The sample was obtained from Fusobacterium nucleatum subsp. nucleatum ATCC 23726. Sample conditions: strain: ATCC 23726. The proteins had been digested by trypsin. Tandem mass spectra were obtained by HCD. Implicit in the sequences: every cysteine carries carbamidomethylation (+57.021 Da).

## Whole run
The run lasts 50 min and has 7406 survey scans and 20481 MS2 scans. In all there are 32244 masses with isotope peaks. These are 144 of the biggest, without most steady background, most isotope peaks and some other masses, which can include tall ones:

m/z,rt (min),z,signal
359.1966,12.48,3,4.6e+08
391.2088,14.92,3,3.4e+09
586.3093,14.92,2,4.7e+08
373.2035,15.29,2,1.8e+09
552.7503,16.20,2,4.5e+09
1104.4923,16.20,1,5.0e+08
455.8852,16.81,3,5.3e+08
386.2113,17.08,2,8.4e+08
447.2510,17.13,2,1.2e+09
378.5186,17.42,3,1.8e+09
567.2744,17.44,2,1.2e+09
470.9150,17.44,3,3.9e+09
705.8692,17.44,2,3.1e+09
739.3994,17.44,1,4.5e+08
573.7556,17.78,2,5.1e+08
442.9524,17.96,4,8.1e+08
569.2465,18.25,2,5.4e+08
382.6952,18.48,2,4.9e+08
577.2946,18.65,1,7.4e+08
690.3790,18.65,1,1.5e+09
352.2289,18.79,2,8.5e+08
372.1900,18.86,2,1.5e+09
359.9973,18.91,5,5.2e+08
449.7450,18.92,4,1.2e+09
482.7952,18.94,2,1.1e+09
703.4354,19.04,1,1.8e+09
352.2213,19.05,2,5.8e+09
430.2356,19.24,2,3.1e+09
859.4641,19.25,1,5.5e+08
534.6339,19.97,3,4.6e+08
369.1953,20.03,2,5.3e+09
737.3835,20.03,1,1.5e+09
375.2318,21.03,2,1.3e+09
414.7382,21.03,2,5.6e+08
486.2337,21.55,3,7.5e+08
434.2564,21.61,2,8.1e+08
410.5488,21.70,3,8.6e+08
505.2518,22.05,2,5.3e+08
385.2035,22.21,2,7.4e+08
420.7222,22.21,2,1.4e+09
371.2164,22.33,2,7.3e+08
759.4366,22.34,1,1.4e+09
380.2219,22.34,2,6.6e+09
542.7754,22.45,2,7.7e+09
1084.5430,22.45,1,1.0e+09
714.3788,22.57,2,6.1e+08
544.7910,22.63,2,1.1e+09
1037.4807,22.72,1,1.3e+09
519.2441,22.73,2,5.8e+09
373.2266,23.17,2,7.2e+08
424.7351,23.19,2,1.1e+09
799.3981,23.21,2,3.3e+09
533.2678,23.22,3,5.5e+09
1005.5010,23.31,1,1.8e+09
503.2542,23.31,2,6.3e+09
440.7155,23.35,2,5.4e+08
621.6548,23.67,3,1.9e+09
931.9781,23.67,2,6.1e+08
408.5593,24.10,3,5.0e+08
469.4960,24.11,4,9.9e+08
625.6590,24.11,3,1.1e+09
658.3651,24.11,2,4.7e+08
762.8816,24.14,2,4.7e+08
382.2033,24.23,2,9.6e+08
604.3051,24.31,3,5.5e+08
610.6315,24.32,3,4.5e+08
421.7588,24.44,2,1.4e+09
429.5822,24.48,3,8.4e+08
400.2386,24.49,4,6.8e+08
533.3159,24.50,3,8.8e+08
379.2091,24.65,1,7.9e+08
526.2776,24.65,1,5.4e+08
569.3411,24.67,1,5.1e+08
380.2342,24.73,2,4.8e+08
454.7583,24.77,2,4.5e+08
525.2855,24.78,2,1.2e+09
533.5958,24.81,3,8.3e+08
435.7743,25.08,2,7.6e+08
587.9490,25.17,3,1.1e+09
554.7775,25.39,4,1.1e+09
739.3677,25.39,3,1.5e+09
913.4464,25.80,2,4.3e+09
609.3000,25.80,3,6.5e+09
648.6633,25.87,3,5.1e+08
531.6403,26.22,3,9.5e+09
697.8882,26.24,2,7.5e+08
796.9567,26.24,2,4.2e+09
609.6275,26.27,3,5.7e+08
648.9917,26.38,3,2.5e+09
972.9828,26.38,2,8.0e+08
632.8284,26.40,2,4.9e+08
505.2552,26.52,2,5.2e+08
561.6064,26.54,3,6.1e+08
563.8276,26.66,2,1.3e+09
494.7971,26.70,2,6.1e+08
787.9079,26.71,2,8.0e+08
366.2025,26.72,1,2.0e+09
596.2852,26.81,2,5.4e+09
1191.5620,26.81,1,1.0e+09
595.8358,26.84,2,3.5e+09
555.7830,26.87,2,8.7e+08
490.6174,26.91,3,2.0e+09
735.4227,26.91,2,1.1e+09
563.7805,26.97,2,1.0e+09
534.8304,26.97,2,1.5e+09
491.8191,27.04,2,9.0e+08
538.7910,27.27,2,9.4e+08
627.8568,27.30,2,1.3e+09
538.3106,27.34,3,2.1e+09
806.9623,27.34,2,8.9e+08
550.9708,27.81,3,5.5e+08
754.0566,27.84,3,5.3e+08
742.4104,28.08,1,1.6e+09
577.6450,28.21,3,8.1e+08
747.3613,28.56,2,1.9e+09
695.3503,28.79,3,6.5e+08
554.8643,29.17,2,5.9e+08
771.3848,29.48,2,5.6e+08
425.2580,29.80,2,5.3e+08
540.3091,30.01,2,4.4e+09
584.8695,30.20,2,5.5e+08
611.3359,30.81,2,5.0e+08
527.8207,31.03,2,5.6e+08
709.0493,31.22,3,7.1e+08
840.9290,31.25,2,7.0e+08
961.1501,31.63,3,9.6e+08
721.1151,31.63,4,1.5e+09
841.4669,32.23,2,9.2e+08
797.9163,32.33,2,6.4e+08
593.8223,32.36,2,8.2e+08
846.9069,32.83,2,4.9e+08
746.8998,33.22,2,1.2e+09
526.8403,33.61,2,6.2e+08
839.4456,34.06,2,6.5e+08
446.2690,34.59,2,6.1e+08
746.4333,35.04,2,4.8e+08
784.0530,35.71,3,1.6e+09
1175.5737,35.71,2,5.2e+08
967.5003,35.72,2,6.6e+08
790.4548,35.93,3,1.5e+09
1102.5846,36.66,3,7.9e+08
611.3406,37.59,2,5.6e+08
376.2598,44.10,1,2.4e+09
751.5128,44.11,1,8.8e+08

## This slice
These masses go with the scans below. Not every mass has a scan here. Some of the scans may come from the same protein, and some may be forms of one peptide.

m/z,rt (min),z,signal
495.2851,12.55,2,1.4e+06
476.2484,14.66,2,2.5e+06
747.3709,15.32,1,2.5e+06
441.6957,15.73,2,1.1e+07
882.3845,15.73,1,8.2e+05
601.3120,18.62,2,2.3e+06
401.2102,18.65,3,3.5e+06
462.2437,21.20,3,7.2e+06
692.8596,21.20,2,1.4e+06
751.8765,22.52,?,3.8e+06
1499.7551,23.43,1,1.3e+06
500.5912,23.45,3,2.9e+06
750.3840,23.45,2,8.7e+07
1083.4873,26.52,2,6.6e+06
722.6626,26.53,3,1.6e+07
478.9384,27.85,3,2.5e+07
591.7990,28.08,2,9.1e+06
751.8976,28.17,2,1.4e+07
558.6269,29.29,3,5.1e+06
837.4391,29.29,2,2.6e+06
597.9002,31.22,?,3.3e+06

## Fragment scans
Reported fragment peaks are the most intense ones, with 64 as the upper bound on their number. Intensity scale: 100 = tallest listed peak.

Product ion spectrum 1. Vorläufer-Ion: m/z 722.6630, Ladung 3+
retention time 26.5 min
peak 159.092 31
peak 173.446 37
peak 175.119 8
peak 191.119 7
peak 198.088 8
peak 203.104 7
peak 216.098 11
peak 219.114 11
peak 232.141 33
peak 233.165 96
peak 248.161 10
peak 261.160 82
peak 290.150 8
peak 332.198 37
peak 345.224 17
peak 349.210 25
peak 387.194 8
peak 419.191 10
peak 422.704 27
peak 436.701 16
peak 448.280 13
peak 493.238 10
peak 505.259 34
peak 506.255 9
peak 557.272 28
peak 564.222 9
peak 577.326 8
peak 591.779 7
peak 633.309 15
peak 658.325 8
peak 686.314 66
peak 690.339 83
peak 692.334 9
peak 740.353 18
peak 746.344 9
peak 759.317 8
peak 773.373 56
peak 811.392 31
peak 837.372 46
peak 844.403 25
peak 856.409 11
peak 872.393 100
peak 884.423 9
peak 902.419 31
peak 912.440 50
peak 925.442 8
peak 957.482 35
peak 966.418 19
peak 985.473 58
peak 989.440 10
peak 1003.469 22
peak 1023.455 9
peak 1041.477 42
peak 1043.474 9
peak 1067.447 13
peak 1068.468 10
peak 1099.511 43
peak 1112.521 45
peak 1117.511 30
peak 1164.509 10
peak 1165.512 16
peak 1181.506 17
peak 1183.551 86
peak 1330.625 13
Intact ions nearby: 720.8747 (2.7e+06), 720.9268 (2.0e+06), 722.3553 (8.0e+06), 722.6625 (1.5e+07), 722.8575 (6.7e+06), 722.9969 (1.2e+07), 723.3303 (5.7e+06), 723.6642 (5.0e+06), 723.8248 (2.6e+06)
Ion assignments: 175.12 -> y1 +R; 232.14 -> y2 +G; 345.22 -> y3 +L; 505.26 -> y4 +C; 633.31 -> y5 +Q; 690.34 -> y6 +G; 837.37 -> y7 +M(+15.99); 419.19 -> y7++; 966.42 -> y8 +E; 1067.45 -> y9 +T; 1181.51 -> y10 +N; 557.27 -> b5; 686.31 -> b6 +E; 872.39 -> b7 +W; 436.70 -> b7++; 985.47 -> b8 +L; 493.24 -> b8++; 1099.51 -> b9 +N; 773.37 -> y7-CH4SO; 387.19 -> y7-CH4SO++; 902.42 -> y8-CH4SO; 1003.47 -> y9-CH4SO; 1117.51 -> y10-CH4SO; 989.44 -> y16-H2O++; 1183.55 -> b10-NH3; 591.78 -> b10-H2O++; 844.40 -> a7; 957.48 -> a8; 198.09 -> int NT-H2O; 216.10 -> int NT; 159.09 -> imm W
Sequence: LGRDDEWLNTEM(+15.99)GQCLGR (very high)

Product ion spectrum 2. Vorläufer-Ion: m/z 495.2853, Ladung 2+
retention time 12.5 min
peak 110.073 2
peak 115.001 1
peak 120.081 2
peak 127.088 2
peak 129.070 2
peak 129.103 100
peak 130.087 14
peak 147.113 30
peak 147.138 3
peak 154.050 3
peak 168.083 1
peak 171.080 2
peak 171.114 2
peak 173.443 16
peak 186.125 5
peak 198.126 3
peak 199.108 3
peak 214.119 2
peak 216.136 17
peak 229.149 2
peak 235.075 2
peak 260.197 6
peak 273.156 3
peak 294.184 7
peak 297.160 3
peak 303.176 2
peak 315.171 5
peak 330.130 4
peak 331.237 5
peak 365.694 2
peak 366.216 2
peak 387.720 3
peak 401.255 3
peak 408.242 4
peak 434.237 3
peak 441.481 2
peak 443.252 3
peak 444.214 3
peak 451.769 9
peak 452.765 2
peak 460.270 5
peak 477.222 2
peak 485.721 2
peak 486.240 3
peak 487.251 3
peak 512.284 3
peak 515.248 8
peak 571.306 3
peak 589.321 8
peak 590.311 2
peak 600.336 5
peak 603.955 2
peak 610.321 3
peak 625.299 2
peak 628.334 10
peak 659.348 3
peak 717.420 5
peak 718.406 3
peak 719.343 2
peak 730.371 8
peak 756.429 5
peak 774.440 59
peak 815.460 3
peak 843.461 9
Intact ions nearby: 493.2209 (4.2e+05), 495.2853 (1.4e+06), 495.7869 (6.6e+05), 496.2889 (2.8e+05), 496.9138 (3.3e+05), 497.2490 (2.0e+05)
Ion assignments: 147.11 -> y1 +K; 260.20 -> y2 +L; 331.24 -> y3 +A; 460.27 -> y4 +E; 589.32 -> y5 +E; 717.42 -> y6 +K; 774.44 -> y7 +G; 387.72 -> y7++; 451.77 -> y8++ +K; 216.14 -> b2 +SK; 273.16 -> b3 +G; 401.26 -> b4 +K; 659.35 -> b6 +EE; 730.37 -> b7 +A; 365.69 -> b7++; 843.46 -> b8 +L; 129.10 -> y1-H2O; 130.09 -> y1-NH3; 443.25 -> y4-NH3; 571.31 -> y5-H2O; 756.43 -> y7-H2O; 198.13 -> b2-H2O; 199.11 -> b2-NH3; 512.28 -> b5-H2O; 815.46 -> a8; 186.13 -> int KG; 330.13 -> int EEA; 444.21 -> int GKEE
Sequence: SKGKEEALK (very high)

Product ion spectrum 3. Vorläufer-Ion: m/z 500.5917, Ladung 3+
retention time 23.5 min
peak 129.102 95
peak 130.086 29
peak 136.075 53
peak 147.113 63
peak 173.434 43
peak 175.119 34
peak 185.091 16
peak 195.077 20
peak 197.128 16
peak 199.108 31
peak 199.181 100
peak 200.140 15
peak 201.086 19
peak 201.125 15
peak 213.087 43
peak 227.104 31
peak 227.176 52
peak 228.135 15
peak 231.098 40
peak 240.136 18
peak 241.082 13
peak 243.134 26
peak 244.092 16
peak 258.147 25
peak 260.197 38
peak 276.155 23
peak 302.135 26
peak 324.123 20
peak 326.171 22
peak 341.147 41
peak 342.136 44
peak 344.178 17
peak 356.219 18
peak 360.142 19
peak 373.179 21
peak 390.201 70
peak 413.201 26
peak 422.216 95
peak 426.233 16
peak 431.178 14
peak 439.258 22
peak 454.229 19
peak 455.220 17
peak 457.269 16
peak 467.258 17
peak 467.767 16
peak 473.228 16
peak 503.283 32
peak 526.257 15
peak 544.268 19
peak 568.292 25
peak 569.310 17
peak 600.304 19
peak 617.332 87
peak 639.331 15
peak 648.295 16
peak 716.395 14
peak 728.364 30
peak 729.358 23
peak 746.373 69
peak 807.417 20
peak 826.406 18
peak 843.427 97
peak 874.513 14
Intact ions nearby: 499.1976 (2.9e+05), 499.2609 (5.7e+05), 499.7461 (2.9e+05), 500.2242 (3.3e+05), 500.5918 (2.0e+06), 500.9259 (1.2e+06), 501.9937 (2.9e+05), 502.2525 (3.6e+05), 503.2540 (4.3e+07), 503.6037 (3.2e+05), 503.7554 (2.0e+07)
Ion assignments: 147.11 -> y1 +K; 276.16 -> y2 +E; 390.20 -> y3 +N; 503.28 -> y4 +I; 617.33 -> y5 +N; 746.37 -> y6 +E; 843.43 -> y7 +P; 422.22 -> y7++; 227.18 -> b2 +LI; 356.22 -> b3 +E; 457.27 -> b4 +T; 129.10 -> y1-H2O; 130.09 -> y1-NH3; 258.15 -> y2-H2O; 373.18 -> y3-NH3; 600.30 -> y5-NH3; 728.36 -> y6-H2O; 826.41 -> y7-NH3; 439.26 -> b4-H2O; 568.29 -> b5-H2O; 639.33 -> b6-H2O; 199.18 -> a2; 199.11 -> int PE-CO; 200.14 -> int NI-CO; 201.09 -> int EA; 213.09 -> int ET-H2O; 227.10 -> int PE; 228.14 -> int NI; 231.10 -> int ET; 243.13 -> int IE; 244.09 -> int EN; 302.14 -> int TEA; 341.15 -> int PEN; 360.14 -> int ETE; 431.18 -> int ETEA; 454.23 -> int PENI; 473.23 -> int IETE
Sequence: LIETEAPENINEK (very high)

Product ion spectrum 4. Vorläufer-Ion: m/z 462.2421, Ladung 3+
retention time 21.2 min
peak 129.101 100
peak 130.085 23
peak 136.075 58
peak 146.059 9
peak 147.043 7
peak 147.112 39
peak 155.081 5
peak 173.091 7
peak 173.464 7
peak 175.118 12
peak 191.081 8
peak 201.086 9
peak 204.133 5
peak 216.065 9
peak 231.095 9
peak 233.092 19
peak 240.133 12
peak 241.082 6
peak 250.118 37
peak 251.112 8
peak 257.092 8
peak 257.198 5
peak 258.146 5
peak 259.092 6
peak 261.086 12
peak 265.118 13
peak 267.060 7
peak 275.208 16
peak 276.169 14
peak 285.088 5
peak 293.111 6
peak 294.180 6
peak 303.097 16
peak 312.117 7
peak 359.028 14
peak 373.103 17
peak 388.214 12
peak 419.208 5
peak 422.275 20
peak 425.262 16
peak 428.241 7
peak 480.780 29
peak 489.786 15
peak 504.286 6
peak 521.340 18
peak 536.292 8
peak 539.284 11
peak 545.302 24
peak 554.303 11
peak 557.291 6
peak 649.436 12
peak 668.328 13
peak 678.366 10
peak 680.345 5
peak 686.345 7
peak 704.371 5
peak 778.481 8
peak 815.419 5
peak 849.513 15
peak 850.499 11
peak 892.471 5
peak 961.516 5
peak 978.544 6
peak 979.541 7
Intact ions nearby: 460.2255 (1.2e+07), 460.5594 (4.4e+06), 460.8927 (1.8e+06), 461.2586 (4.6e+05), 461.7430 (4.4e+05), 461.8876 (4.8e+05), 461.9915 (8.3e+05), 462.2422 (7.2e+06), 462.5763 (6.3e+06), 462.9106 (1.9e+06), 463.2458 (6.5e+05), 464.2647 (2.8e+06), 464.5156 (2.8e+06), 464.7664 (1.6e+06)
Ion assignments: 147.11 -> y1 +K; 275.21 -> y2 +K; 422.28 -> y3 +F; 521.34 -> y4 +V; 649.44 -> y5 +K; 778.48 -> y6 +E; 849.51 -> y7 +A; 425.26 -> y7++; 978.54 -> y8 +E; 489.79 -> y8++; 554.30 -> y9++ +E; 129.10 -> y1-H2O; 130.09 -> y1-NH3; 257.20 -> y2-H2O; 961.52 -> y8-NH3; 480.78 -> y8-H2O++; 545.30 -> y9-H2O++; 261.09 -> b2-NH3; 250.12 -> a2; 173.09 -> int EA-CO; 201.09 -> int EA; 231.10 -> int EE-CO; 240.13 -> int EK-H2O; 241.08 -> int EE-H2O; 258.15 -> int EK; 259.09 -> int EE; 265.12 -> int YE-CO; 276.17 -> int FK; 293.11 -> int YE; 136.08 -> imm Y; 979.54 -> y8 iso1
Sequence: NYEEAEKVFKK (very high)

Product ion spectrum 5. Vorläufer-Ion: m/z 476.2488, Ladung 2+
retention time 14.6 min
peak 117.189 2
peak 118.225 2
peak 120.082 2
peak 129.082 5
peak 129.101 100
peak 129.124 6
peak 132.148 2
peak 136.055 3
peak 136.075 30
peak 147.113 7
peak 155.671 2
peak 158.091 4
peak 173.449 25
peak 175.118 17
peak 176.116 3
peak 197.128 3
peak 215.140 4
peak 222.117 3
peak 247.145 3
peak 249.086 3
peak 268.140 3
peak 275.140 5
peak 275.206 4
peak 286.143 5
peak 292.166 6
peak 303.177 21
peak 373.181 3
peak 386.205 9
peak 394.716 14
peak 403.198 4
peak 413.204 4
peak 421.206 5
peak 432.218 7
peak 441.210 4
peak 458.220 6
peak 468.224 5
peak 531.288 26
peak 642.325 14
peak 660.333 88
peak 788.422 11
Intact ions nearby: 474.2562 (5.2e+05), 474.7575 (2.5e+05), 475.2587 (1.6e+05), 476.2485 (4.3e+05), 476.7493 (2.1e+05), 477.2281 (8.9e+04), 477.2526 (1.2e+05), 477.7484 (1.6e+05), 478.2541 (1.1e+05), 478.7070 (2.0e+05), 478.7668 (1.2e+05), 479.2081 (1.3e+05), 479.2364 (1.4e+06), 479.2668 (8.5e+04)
Ion assignments: 175.12 -> y1 +R; 303.18 -> y2 +Q; 432.22 -> y3 +E; 531.29 -> y4 +V; 660.33 -> y5 +E; 788.42 -> y6 +K; 394.72 -> y6++; 292.17 -> b2 +YK; 421.21 -> b3 +E; 158.09 -> y1-NH3; 642.33 -> y5-H2O; 386.21 -> y6-NH3++; 275.14 -> b2-NH3; 403.20 -> b3-H2O; 136.08 -> imm Y
Sequence: YKEVEQR (very high)

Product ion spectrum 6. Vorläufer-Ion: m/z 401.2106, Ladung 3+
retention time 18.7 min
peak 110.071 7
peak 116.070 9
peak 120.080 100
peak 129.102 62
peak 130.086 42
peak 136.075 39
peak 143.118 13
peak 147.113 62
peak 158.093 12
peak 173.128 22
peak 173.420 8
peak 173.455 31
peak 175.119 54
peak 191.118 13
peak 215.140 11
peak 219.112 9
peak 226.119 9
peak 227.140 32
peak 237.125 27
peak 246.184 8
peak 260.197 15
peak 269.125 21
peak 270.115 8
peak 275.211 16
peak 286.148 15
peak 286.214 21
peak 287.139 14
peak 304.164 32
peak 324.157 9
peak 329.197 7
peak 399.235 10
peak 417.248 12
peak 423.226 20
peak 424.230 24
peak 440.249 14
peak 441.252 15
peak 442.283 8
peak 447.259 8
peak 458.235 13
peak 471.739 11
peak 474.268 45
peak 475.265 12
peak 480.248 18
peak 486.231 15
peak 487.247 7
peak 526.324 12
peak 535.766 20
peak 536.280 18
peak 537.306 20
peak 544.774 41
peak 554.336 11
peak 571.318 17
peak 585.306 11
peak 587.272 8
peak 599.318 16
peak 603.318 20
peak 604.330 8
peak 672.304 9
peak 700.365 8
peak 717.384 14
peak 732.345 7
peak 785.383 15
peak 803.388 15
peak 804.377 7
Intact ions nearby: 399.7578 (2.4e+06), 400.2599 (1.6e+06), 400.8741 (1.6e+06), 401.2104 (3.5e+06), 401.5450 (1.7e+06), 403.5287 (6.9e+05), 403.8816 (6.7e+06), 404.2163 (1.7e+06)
Ion assignments: 175.12 -> y1 +R; 304.16 -> y2 +E; 417.25 -> y3 +L; 474.27 -> y4 +G; 603.32 -> y5 +E; 732.35 -> y6 +E; 803.39 -> y7 +A; 480.25 -> y8++ +R; 544.77 -> y9++ +E; 399.24 -> b3 +LER; 599.32 -> b5 +AE; 785.38 -> b7 +EG; 158.09 -> y1-NH3; 286.15 -> y2-H2O; 287.14 -> y2-NH3; 585.31 -> y5-H2O; 471.74 -> y8-NH3++; 535.77 -> y9-H2O++; 191.12 -> b3-H2O++; 215.14 -> a2; 571.32 -> a5; 486.23 -> int ERAE
Sequence: LERAEEGLER (very high)

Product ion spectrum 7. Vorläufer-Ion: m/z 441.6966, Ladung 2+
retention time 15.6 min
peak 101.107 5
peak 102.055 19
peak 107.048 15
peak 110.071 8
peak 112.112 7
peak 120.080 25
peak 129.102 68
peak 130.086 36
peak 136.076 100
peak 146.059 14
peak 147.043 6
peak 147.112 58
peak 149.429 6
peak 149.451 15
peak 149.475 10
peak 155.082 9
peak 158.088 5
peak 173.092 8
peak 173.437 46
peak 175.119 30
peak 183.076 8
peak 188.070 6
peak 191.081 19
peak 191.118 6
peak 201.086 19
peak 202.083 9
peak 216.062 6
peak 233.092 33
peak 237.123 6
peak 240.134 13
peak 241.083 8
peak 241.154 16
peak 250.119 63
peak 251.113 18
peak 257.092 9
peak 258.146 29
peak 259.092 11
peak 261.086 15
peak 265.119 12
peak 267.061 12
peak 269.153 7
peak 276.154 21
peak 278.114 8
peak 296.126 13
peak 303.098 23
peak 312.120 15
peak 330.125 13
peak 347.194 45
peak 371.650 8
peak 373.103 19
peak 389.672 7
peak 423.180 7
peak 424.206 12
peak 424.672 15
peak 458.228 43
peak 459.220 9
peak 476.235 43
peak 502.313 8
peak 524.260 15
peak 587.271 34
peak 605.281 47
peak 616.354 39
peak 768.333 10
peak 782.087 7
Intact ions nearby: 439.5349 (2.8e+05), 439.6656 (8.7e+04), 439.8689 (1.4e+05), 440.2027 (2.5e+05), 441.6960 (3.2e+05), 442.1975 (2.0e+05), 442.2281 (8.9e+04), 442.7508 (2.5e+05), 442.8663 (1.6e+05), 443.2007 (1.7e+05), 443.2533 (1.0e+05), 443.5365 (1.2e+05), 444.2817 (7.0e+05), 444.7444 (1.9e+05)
Compared with scan 4, the neutral mass is about 502.33 Da lighter. The peaks in common include scan 4's y1. Moved by the same mass: scan 4's y6 to 276.15 (y2 here), y7 to 347.19 (y3 here).
Ion assignments: 147.11 -> y1 +K; 276.15 -> y2 +E; 347.19 -> y3 +A; 476.24 -> y4 +E; 605.28 -> y5 +E; 768.33 -> y6 +Y; 278.11 -> b2 +NY; 129.10 -> y1-H2O; 130.09 -> y1-NH3; 258.15 -> y2-H2O; 458.23 -> y4-H2O; 587.27 -> y5-H2O; 261.09 -> b2-NH3; 250.12 -> a2; 173.09 -> int EA-CO; 183.08 -> int EA-H2O; 201.09 -> int EA; 241.08 -> int EE-H2O; 259.09 -> int EE; 101.11 -> imm K; 102.06 -> imm E; 136.08 -> imm Y
Sequence: NYEEAEK (very high)

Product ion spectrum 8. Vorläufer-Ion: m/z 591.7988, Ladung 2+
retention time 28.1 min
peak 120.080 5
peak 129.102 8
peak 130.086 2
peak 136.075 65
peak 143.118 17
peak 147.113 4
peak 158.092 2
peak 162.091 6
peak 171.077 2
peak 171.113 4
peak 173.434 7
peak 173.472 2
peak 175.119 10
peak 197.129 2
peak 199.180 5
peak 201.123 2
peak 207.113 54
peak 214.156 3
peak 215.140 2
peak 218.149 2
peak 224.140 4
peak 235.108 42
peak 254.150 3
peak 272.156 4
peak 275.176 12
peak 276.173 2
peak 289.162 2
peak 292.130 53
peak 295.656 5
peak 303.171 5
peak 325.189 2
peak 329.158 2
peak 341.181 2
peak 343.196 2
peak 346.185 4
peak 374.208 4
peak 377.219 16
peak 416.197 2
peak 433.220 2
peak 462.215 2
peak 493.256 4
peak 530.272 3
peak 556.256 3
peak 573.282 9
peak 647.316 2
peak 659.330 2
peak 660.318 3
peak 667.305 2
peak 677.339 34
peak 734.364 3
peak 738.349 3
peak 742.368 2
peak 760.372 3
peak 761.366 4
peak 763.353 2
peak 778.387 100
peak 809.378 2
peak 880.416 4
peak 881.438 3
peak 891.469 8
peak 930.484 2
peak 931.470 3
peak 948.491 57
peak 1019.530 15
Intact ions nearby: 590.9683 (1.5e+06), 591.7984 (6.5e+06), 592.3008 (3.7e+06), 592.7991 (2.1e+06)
Ion assignments: 175.12 -> y1 +R; 289.16 -> y2 +N; 346.19 -> y3 +G; 493.26 -> y4 +F; 295.66 -> y5++ +P; 677.34 -> y6 +S; 778.39 -> y7 +T; 891.47 -> y8 +I; 948.49 -> y9 +G; 1019.53 -> y10 +A; 235.11 -> b2 +YA; 292.13 -> b3 +G; 158.09 -> y1-NH3; 329.16 -> y3-NH3; 573.28 -> y5-NH3; 659.33 -> y6-H2O; 660.32 -> y6-NH3; 760.37 -> y7-H2O; 761.37 -> y7-NH3; 930.48 -> y9-H2O; 931.47 -> y9-NH3; 207.11 -> a2; 143.12 -> int GI-CO; 171.11 -> int GI; 197.13 -> int IT-H2O; 215.14 -> int IT; 343.20 -> int AGIT; 120.08 -> imm F; 136.08 -> imm Y
Sequence: YAGITSPFGNR (very high)

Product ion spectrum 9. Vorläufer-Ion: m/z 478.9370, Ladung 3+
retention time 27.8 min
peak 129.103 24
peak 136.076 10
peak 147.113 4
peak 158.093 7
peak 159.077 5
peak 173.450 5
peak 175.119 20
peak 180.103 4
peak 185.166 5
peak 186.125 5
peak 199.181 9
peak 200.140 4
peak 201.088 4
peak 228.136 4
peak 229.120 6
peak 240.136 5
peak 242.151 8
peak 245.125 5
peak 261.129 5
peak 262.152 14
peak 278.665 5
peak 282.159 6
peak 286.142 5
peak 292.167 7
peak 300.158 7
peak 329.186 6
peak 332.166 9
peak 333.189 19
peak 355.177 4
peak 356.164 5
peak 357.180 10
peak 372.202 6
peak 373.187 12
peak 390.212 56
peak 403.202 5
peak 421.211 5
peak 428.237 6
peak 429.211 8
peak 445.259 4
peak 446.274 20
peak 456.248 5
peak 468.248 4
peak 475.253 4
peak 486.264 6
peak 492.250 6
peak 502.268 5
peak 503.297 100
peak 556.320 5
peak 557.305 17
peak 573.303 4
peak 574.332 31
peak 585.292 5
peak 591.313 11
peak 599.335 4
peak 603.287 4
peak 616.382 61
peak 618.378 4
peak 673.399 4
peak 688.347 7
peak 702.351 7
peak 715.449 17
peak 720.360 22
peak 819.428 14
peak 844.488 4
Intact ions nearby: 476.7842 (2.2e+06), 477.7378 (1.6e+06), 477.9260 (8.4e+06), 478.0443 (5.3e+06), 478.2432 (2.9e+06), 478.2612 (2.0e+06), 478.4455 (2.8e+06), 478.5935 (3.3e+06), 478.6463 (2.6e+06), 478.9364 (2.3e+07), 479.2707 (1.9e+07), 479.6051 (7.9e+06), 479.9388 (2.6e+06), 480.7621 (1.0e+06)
Ion assignments: 175.12 -> y1 +R; 262.15 -> y2 +S; 390.21 -> y3 +Q; 503.30 -> y4 +L; 616.38 -> y5 +L; 715.45 -> y6 +V; 844.49 -> y7 +E; 292.17 -> b2 +YK; 421.21 -> b3 +E; 492.25 -> b4 +A; 591.31 -> b5 +V; 720.36 -> b6 +E; 819.43 -> b7 +V; 158.09 -> y1-NH3; 245.13 -> y2-NH3; 372.20 -> y3-H2O; 373.19 -> y3-NH3; 486.26 -> y4-NH3; 403.20 -> b3-H2O; 573.30 -> b5-H2O; 702.35 -> b6-H2O; 201.09 -> int EA; 229.12 -> int VE; 242.15 -> int LQ; 300.16 -> int EAV; 329.19 -> int KEA; 136.08 -> imm Y
Sequence: YKEAVEVLLQSR (very high)

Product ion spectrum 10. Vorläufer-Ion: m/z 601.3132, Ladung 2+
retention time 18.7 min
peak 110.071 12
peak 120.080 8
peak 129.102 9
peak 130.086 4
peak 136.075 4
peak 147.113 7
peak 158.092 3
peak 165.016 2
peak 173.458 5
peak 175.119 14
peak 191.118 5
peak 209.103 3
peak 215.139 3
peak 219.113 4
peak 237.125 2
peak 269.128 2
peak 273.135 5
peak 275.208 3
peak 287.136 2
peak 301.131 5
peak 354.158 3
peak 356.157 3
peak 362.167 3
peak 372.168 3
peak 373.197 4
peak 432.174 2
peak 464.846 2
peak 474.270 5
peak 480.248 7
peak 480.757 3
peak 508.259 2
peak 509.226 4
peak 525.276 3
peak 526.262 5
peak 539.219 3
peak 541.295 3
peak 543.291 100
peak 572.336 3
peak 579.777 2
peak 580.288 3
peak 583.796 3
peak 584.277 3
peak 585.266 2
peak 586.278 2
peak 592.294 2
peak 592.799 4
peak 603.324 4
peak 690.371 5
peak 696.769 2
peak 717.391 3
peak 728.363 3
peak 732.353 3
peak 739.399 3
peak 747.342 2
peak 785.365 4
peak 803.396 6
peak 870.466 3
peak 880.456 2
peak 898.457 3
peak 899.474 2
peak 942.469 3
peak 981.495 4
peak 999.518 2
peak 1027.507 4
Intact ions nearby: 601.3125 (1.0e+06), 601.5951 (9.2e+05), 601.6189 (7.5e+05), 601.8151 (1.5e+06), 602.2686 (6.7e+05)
Same neutral mass as scan 6, in a different charge state and at about the same time. The peaks in common include scan 6's b7, y1, y4, y6, y7 and y8++.
Ion assignments: 175.12 -> y1 +R; 474.27 -> y4 +GLE; 732.35 -> y6 +EE; 803.40 -> y7 +A; 480.25 -> y8++ +R; 728.36 -> b6; 785.37 -> b7 +G; 898.46 -> b8 +L; 1027.51 -> b9 +E; 158.09 -> y1-NH3; 287.14 -> y2-NH3; 586.28 -> y5-NH3; 942.47 -> y8-NH3; 880.46 -> b8-H2O; 215.14 -> a2; 870.47 -> a8; 999.52 -> a9; 592.80 -> p-NH3++
Sequence: LERAEEGLER (very high)

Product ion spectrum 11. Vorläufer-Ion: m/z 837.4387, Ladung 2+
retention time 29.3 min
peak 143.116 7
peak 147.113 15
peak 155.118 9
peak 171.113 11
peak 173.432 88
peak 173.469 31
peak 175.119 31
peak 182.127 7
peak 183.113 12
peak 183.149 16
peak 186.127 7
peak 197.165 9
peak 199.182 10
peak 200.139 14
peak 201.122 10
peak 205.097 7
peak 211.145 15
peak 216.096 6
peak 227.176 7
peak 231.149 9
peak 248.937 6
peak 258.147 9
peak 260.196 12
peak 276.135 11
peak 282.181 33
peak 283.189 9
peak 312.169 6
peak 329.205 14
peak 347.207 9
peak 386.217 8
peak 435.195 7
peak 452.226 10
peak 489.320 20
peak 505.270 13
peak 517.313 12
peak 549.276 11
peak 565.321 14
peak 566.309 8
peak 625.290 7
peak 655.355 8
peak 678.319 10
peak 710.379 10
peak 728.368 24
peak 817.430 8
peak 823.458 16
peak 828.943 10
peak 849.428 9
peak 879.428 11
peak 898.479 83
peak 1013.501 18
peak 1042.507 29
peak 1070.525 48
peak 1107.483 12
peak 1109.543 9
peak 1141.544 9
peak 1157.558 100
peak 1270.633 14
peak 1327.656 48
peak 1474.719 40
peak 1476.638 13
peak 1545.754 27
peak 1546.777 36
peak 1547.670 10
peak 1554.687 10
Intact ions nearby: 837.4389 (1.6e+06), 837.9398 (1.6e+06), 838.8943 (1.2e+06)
Ion assignments: 175.12 -> y1 +R; 452.23 -> y3 +YN; 728.37 -> y5 +YL; 898.48 -> y7 +GL; 1013.50 -> y8 +D; 1070.53 -> y9 +G; 1157.56 -> y10 +S; 1270.63 -> y11 +L; 1327.66 -> y12 +G; 1474.72 -> y13 +F; 1545.75 -> y14 +A; 200.14 -> b2 +KA; 347.21 -> b3 +F; 517.31 -> b5 +GL; 1109.54 -> b11; 435.20 -> y3-NH3; 182.13 -> b2-H2O; 183.11 -> b2-NH3; 386.22 -> b4-H2O; 489.32 -> a5; 143.12 -> int GL-CO; 171.11 -> int GL; 201.12 -> int LS; 205.10 -> int FG; 276.14 -> int AFG
Sequence: KAFGLSGDGLYLYNR (very high)

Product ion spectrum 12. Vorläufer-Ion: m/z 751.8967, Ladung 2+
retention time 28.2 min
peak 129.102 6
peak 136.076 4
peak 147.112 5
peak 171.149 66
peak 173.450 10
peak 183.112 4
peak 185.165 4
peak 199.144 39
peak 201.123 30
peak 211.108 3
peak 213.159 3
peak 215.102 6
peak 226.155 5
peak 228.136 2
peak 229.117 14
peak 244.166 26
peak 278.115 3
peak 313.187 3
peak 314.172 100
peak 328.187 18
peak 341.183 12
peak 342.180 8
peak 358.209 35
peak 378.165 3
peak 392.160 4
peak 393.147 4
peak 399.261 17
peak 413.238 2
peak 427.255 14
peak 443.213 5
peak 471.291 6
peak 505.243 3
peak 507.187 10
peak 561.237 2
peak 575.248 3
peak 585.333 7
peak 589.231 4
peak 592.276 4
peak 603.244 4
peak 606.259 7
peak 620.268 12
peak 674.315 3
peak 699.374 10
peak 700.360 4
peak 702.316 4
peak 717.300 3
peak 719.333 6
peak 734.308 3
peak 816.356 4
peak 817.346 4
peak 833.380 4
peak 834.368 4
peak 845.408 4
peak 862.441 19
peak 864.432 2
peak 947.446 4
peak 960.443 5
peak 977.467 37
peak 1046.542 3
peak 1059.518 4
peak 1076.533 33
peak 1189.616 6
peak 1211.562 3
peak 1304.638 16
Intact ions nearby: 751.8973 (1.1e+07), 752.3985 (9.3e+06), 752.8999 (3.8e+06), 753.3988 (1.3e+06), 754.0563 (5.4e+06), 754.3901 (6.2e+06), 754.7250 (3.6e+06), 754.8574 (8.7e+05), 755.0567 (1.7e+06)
Ion assignments: 147.11 -> y1 +K; 244.17 -> y2 +P; 358.21 -> y3 +N; 471.29 -> y4 +I; 585.33 -> y5 +N; 699.37 -> y6 +N; 862.44 -> y7 +Y; 977.47 -> y8 +D; 1076.53 -> y9 +V; 1189.62 -> y10 +I; 1304.64 -> y11 +D; 199.14 -> b2 +VV; 314.17 -> b3 +D; 427.26 -> b4 +I; 129.10 -> y1-H2O; 226.16 -> y2-H2O; 341.18 -> y3-NH3; 845.41 -> y7-NH3; 960.44 -> y8-NH3; 1059.52 -> y9-NH3; 171.15 -> a2; 399.26 -> a4; 185.17 -> int IV-CO; 201.12 -> int DI-CO; 213.16 -> int IV; 215.10 -> int VD; 229.12 -> int DI; 278.12 -> int YN; 328.19 -> int VDI; 378.17 -> int VDY; 443.21 -> int DIVD; 505.24 -> int YNNI; 136.08 -> imm Y
Sequence: VVDIVDYNNINPK (very high)

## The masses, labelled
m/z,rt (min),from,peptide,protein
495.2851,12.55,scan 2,SKGKEEALK,Tetratricopeptide repeat protein (D5RA72)
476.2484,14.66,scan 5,YKEVEQR,"Peptidase, M23 family (D5RBI0)"
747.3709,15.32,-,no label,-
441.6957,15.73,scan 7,NYEEAEK,Tetratricopeptide repeat protein (D5RA72)
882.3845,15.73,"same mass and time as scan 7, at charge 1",NYEEAEK,Tetratricopeptide repeat protein (D5RA72)
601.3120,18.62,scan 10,LERAEEGLER,Tetratricopeptide repeat protein (D5RA72)
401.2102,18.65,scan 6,LERAEEGLER,Tetratricopeptide repeat protein (D5RA72)
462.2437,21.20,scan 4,NYEEAEKVFKK,Tetratricopeptide repeat protein (D5RA72)
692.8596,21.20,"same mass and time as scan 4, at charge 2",NYEEAEKVFKK,Tetratricopeptide repeat protein (D5RA72)
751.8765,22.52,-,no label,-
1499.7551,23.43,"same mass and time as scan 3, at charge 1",LIETEAPENINEK,Tetratricopeptide repeat protein (D5RA72)
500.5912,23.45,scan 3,LIETEAPENINEK,Tetratricopeptide repeat protein (D5RA72)
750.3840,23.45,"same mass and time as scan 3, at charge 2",LIETEAPENINEK,Tetratricopeptide repeat protein (D5RA72)
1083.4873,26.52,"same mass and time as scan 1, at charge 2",LGRDDEWLNTEM(+15.99)GQCLGR,Tetratricopeptide repeat protein (D5RA72)
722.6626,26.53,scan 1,LGRDDEWLNTEM(+15.99)GQCLGR,Tetratricopeptide repeat protein (D5RA72)
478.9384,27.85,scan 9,YKEAVEVLLQSR,Tetratricopeptide repeat protein (D5RA72)
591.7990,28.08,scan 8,YAGITSPFGNR,"Peptidase, M23 family (D5RBI0)"
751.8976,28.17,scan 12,VVDIVDYNNINPK,"Peptidase, M23 family (D5RBI0)"
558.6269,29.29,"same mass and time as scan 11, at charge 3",KAFGLSGDGLYLYNR,Tetratricopeptide repeat protein (D5RA72)
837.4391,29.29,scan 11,KAFGLSGDGLYLYNR,Tetratricopeptide repeat protein (D5RA72)
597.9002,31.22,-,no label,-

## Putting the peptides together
- Scans 1, 2, 3, 4, 6, 7, 9, 10 and 11: 8 peptides of Tetratricopeptide repeat protein (HMPREF0397_0107, D5RA72). These scans cover residues 103-130, 137-149, 197-205, 234-258 and 268-279 of its 345 residues.
- Scans 5, 8 and 12: 3 peptides of Peptidase, M23 family (HMPREF0397_0565, D5RBI0). These scans cover residues 162-174, 192-198 and 254-264 of its 372 residues.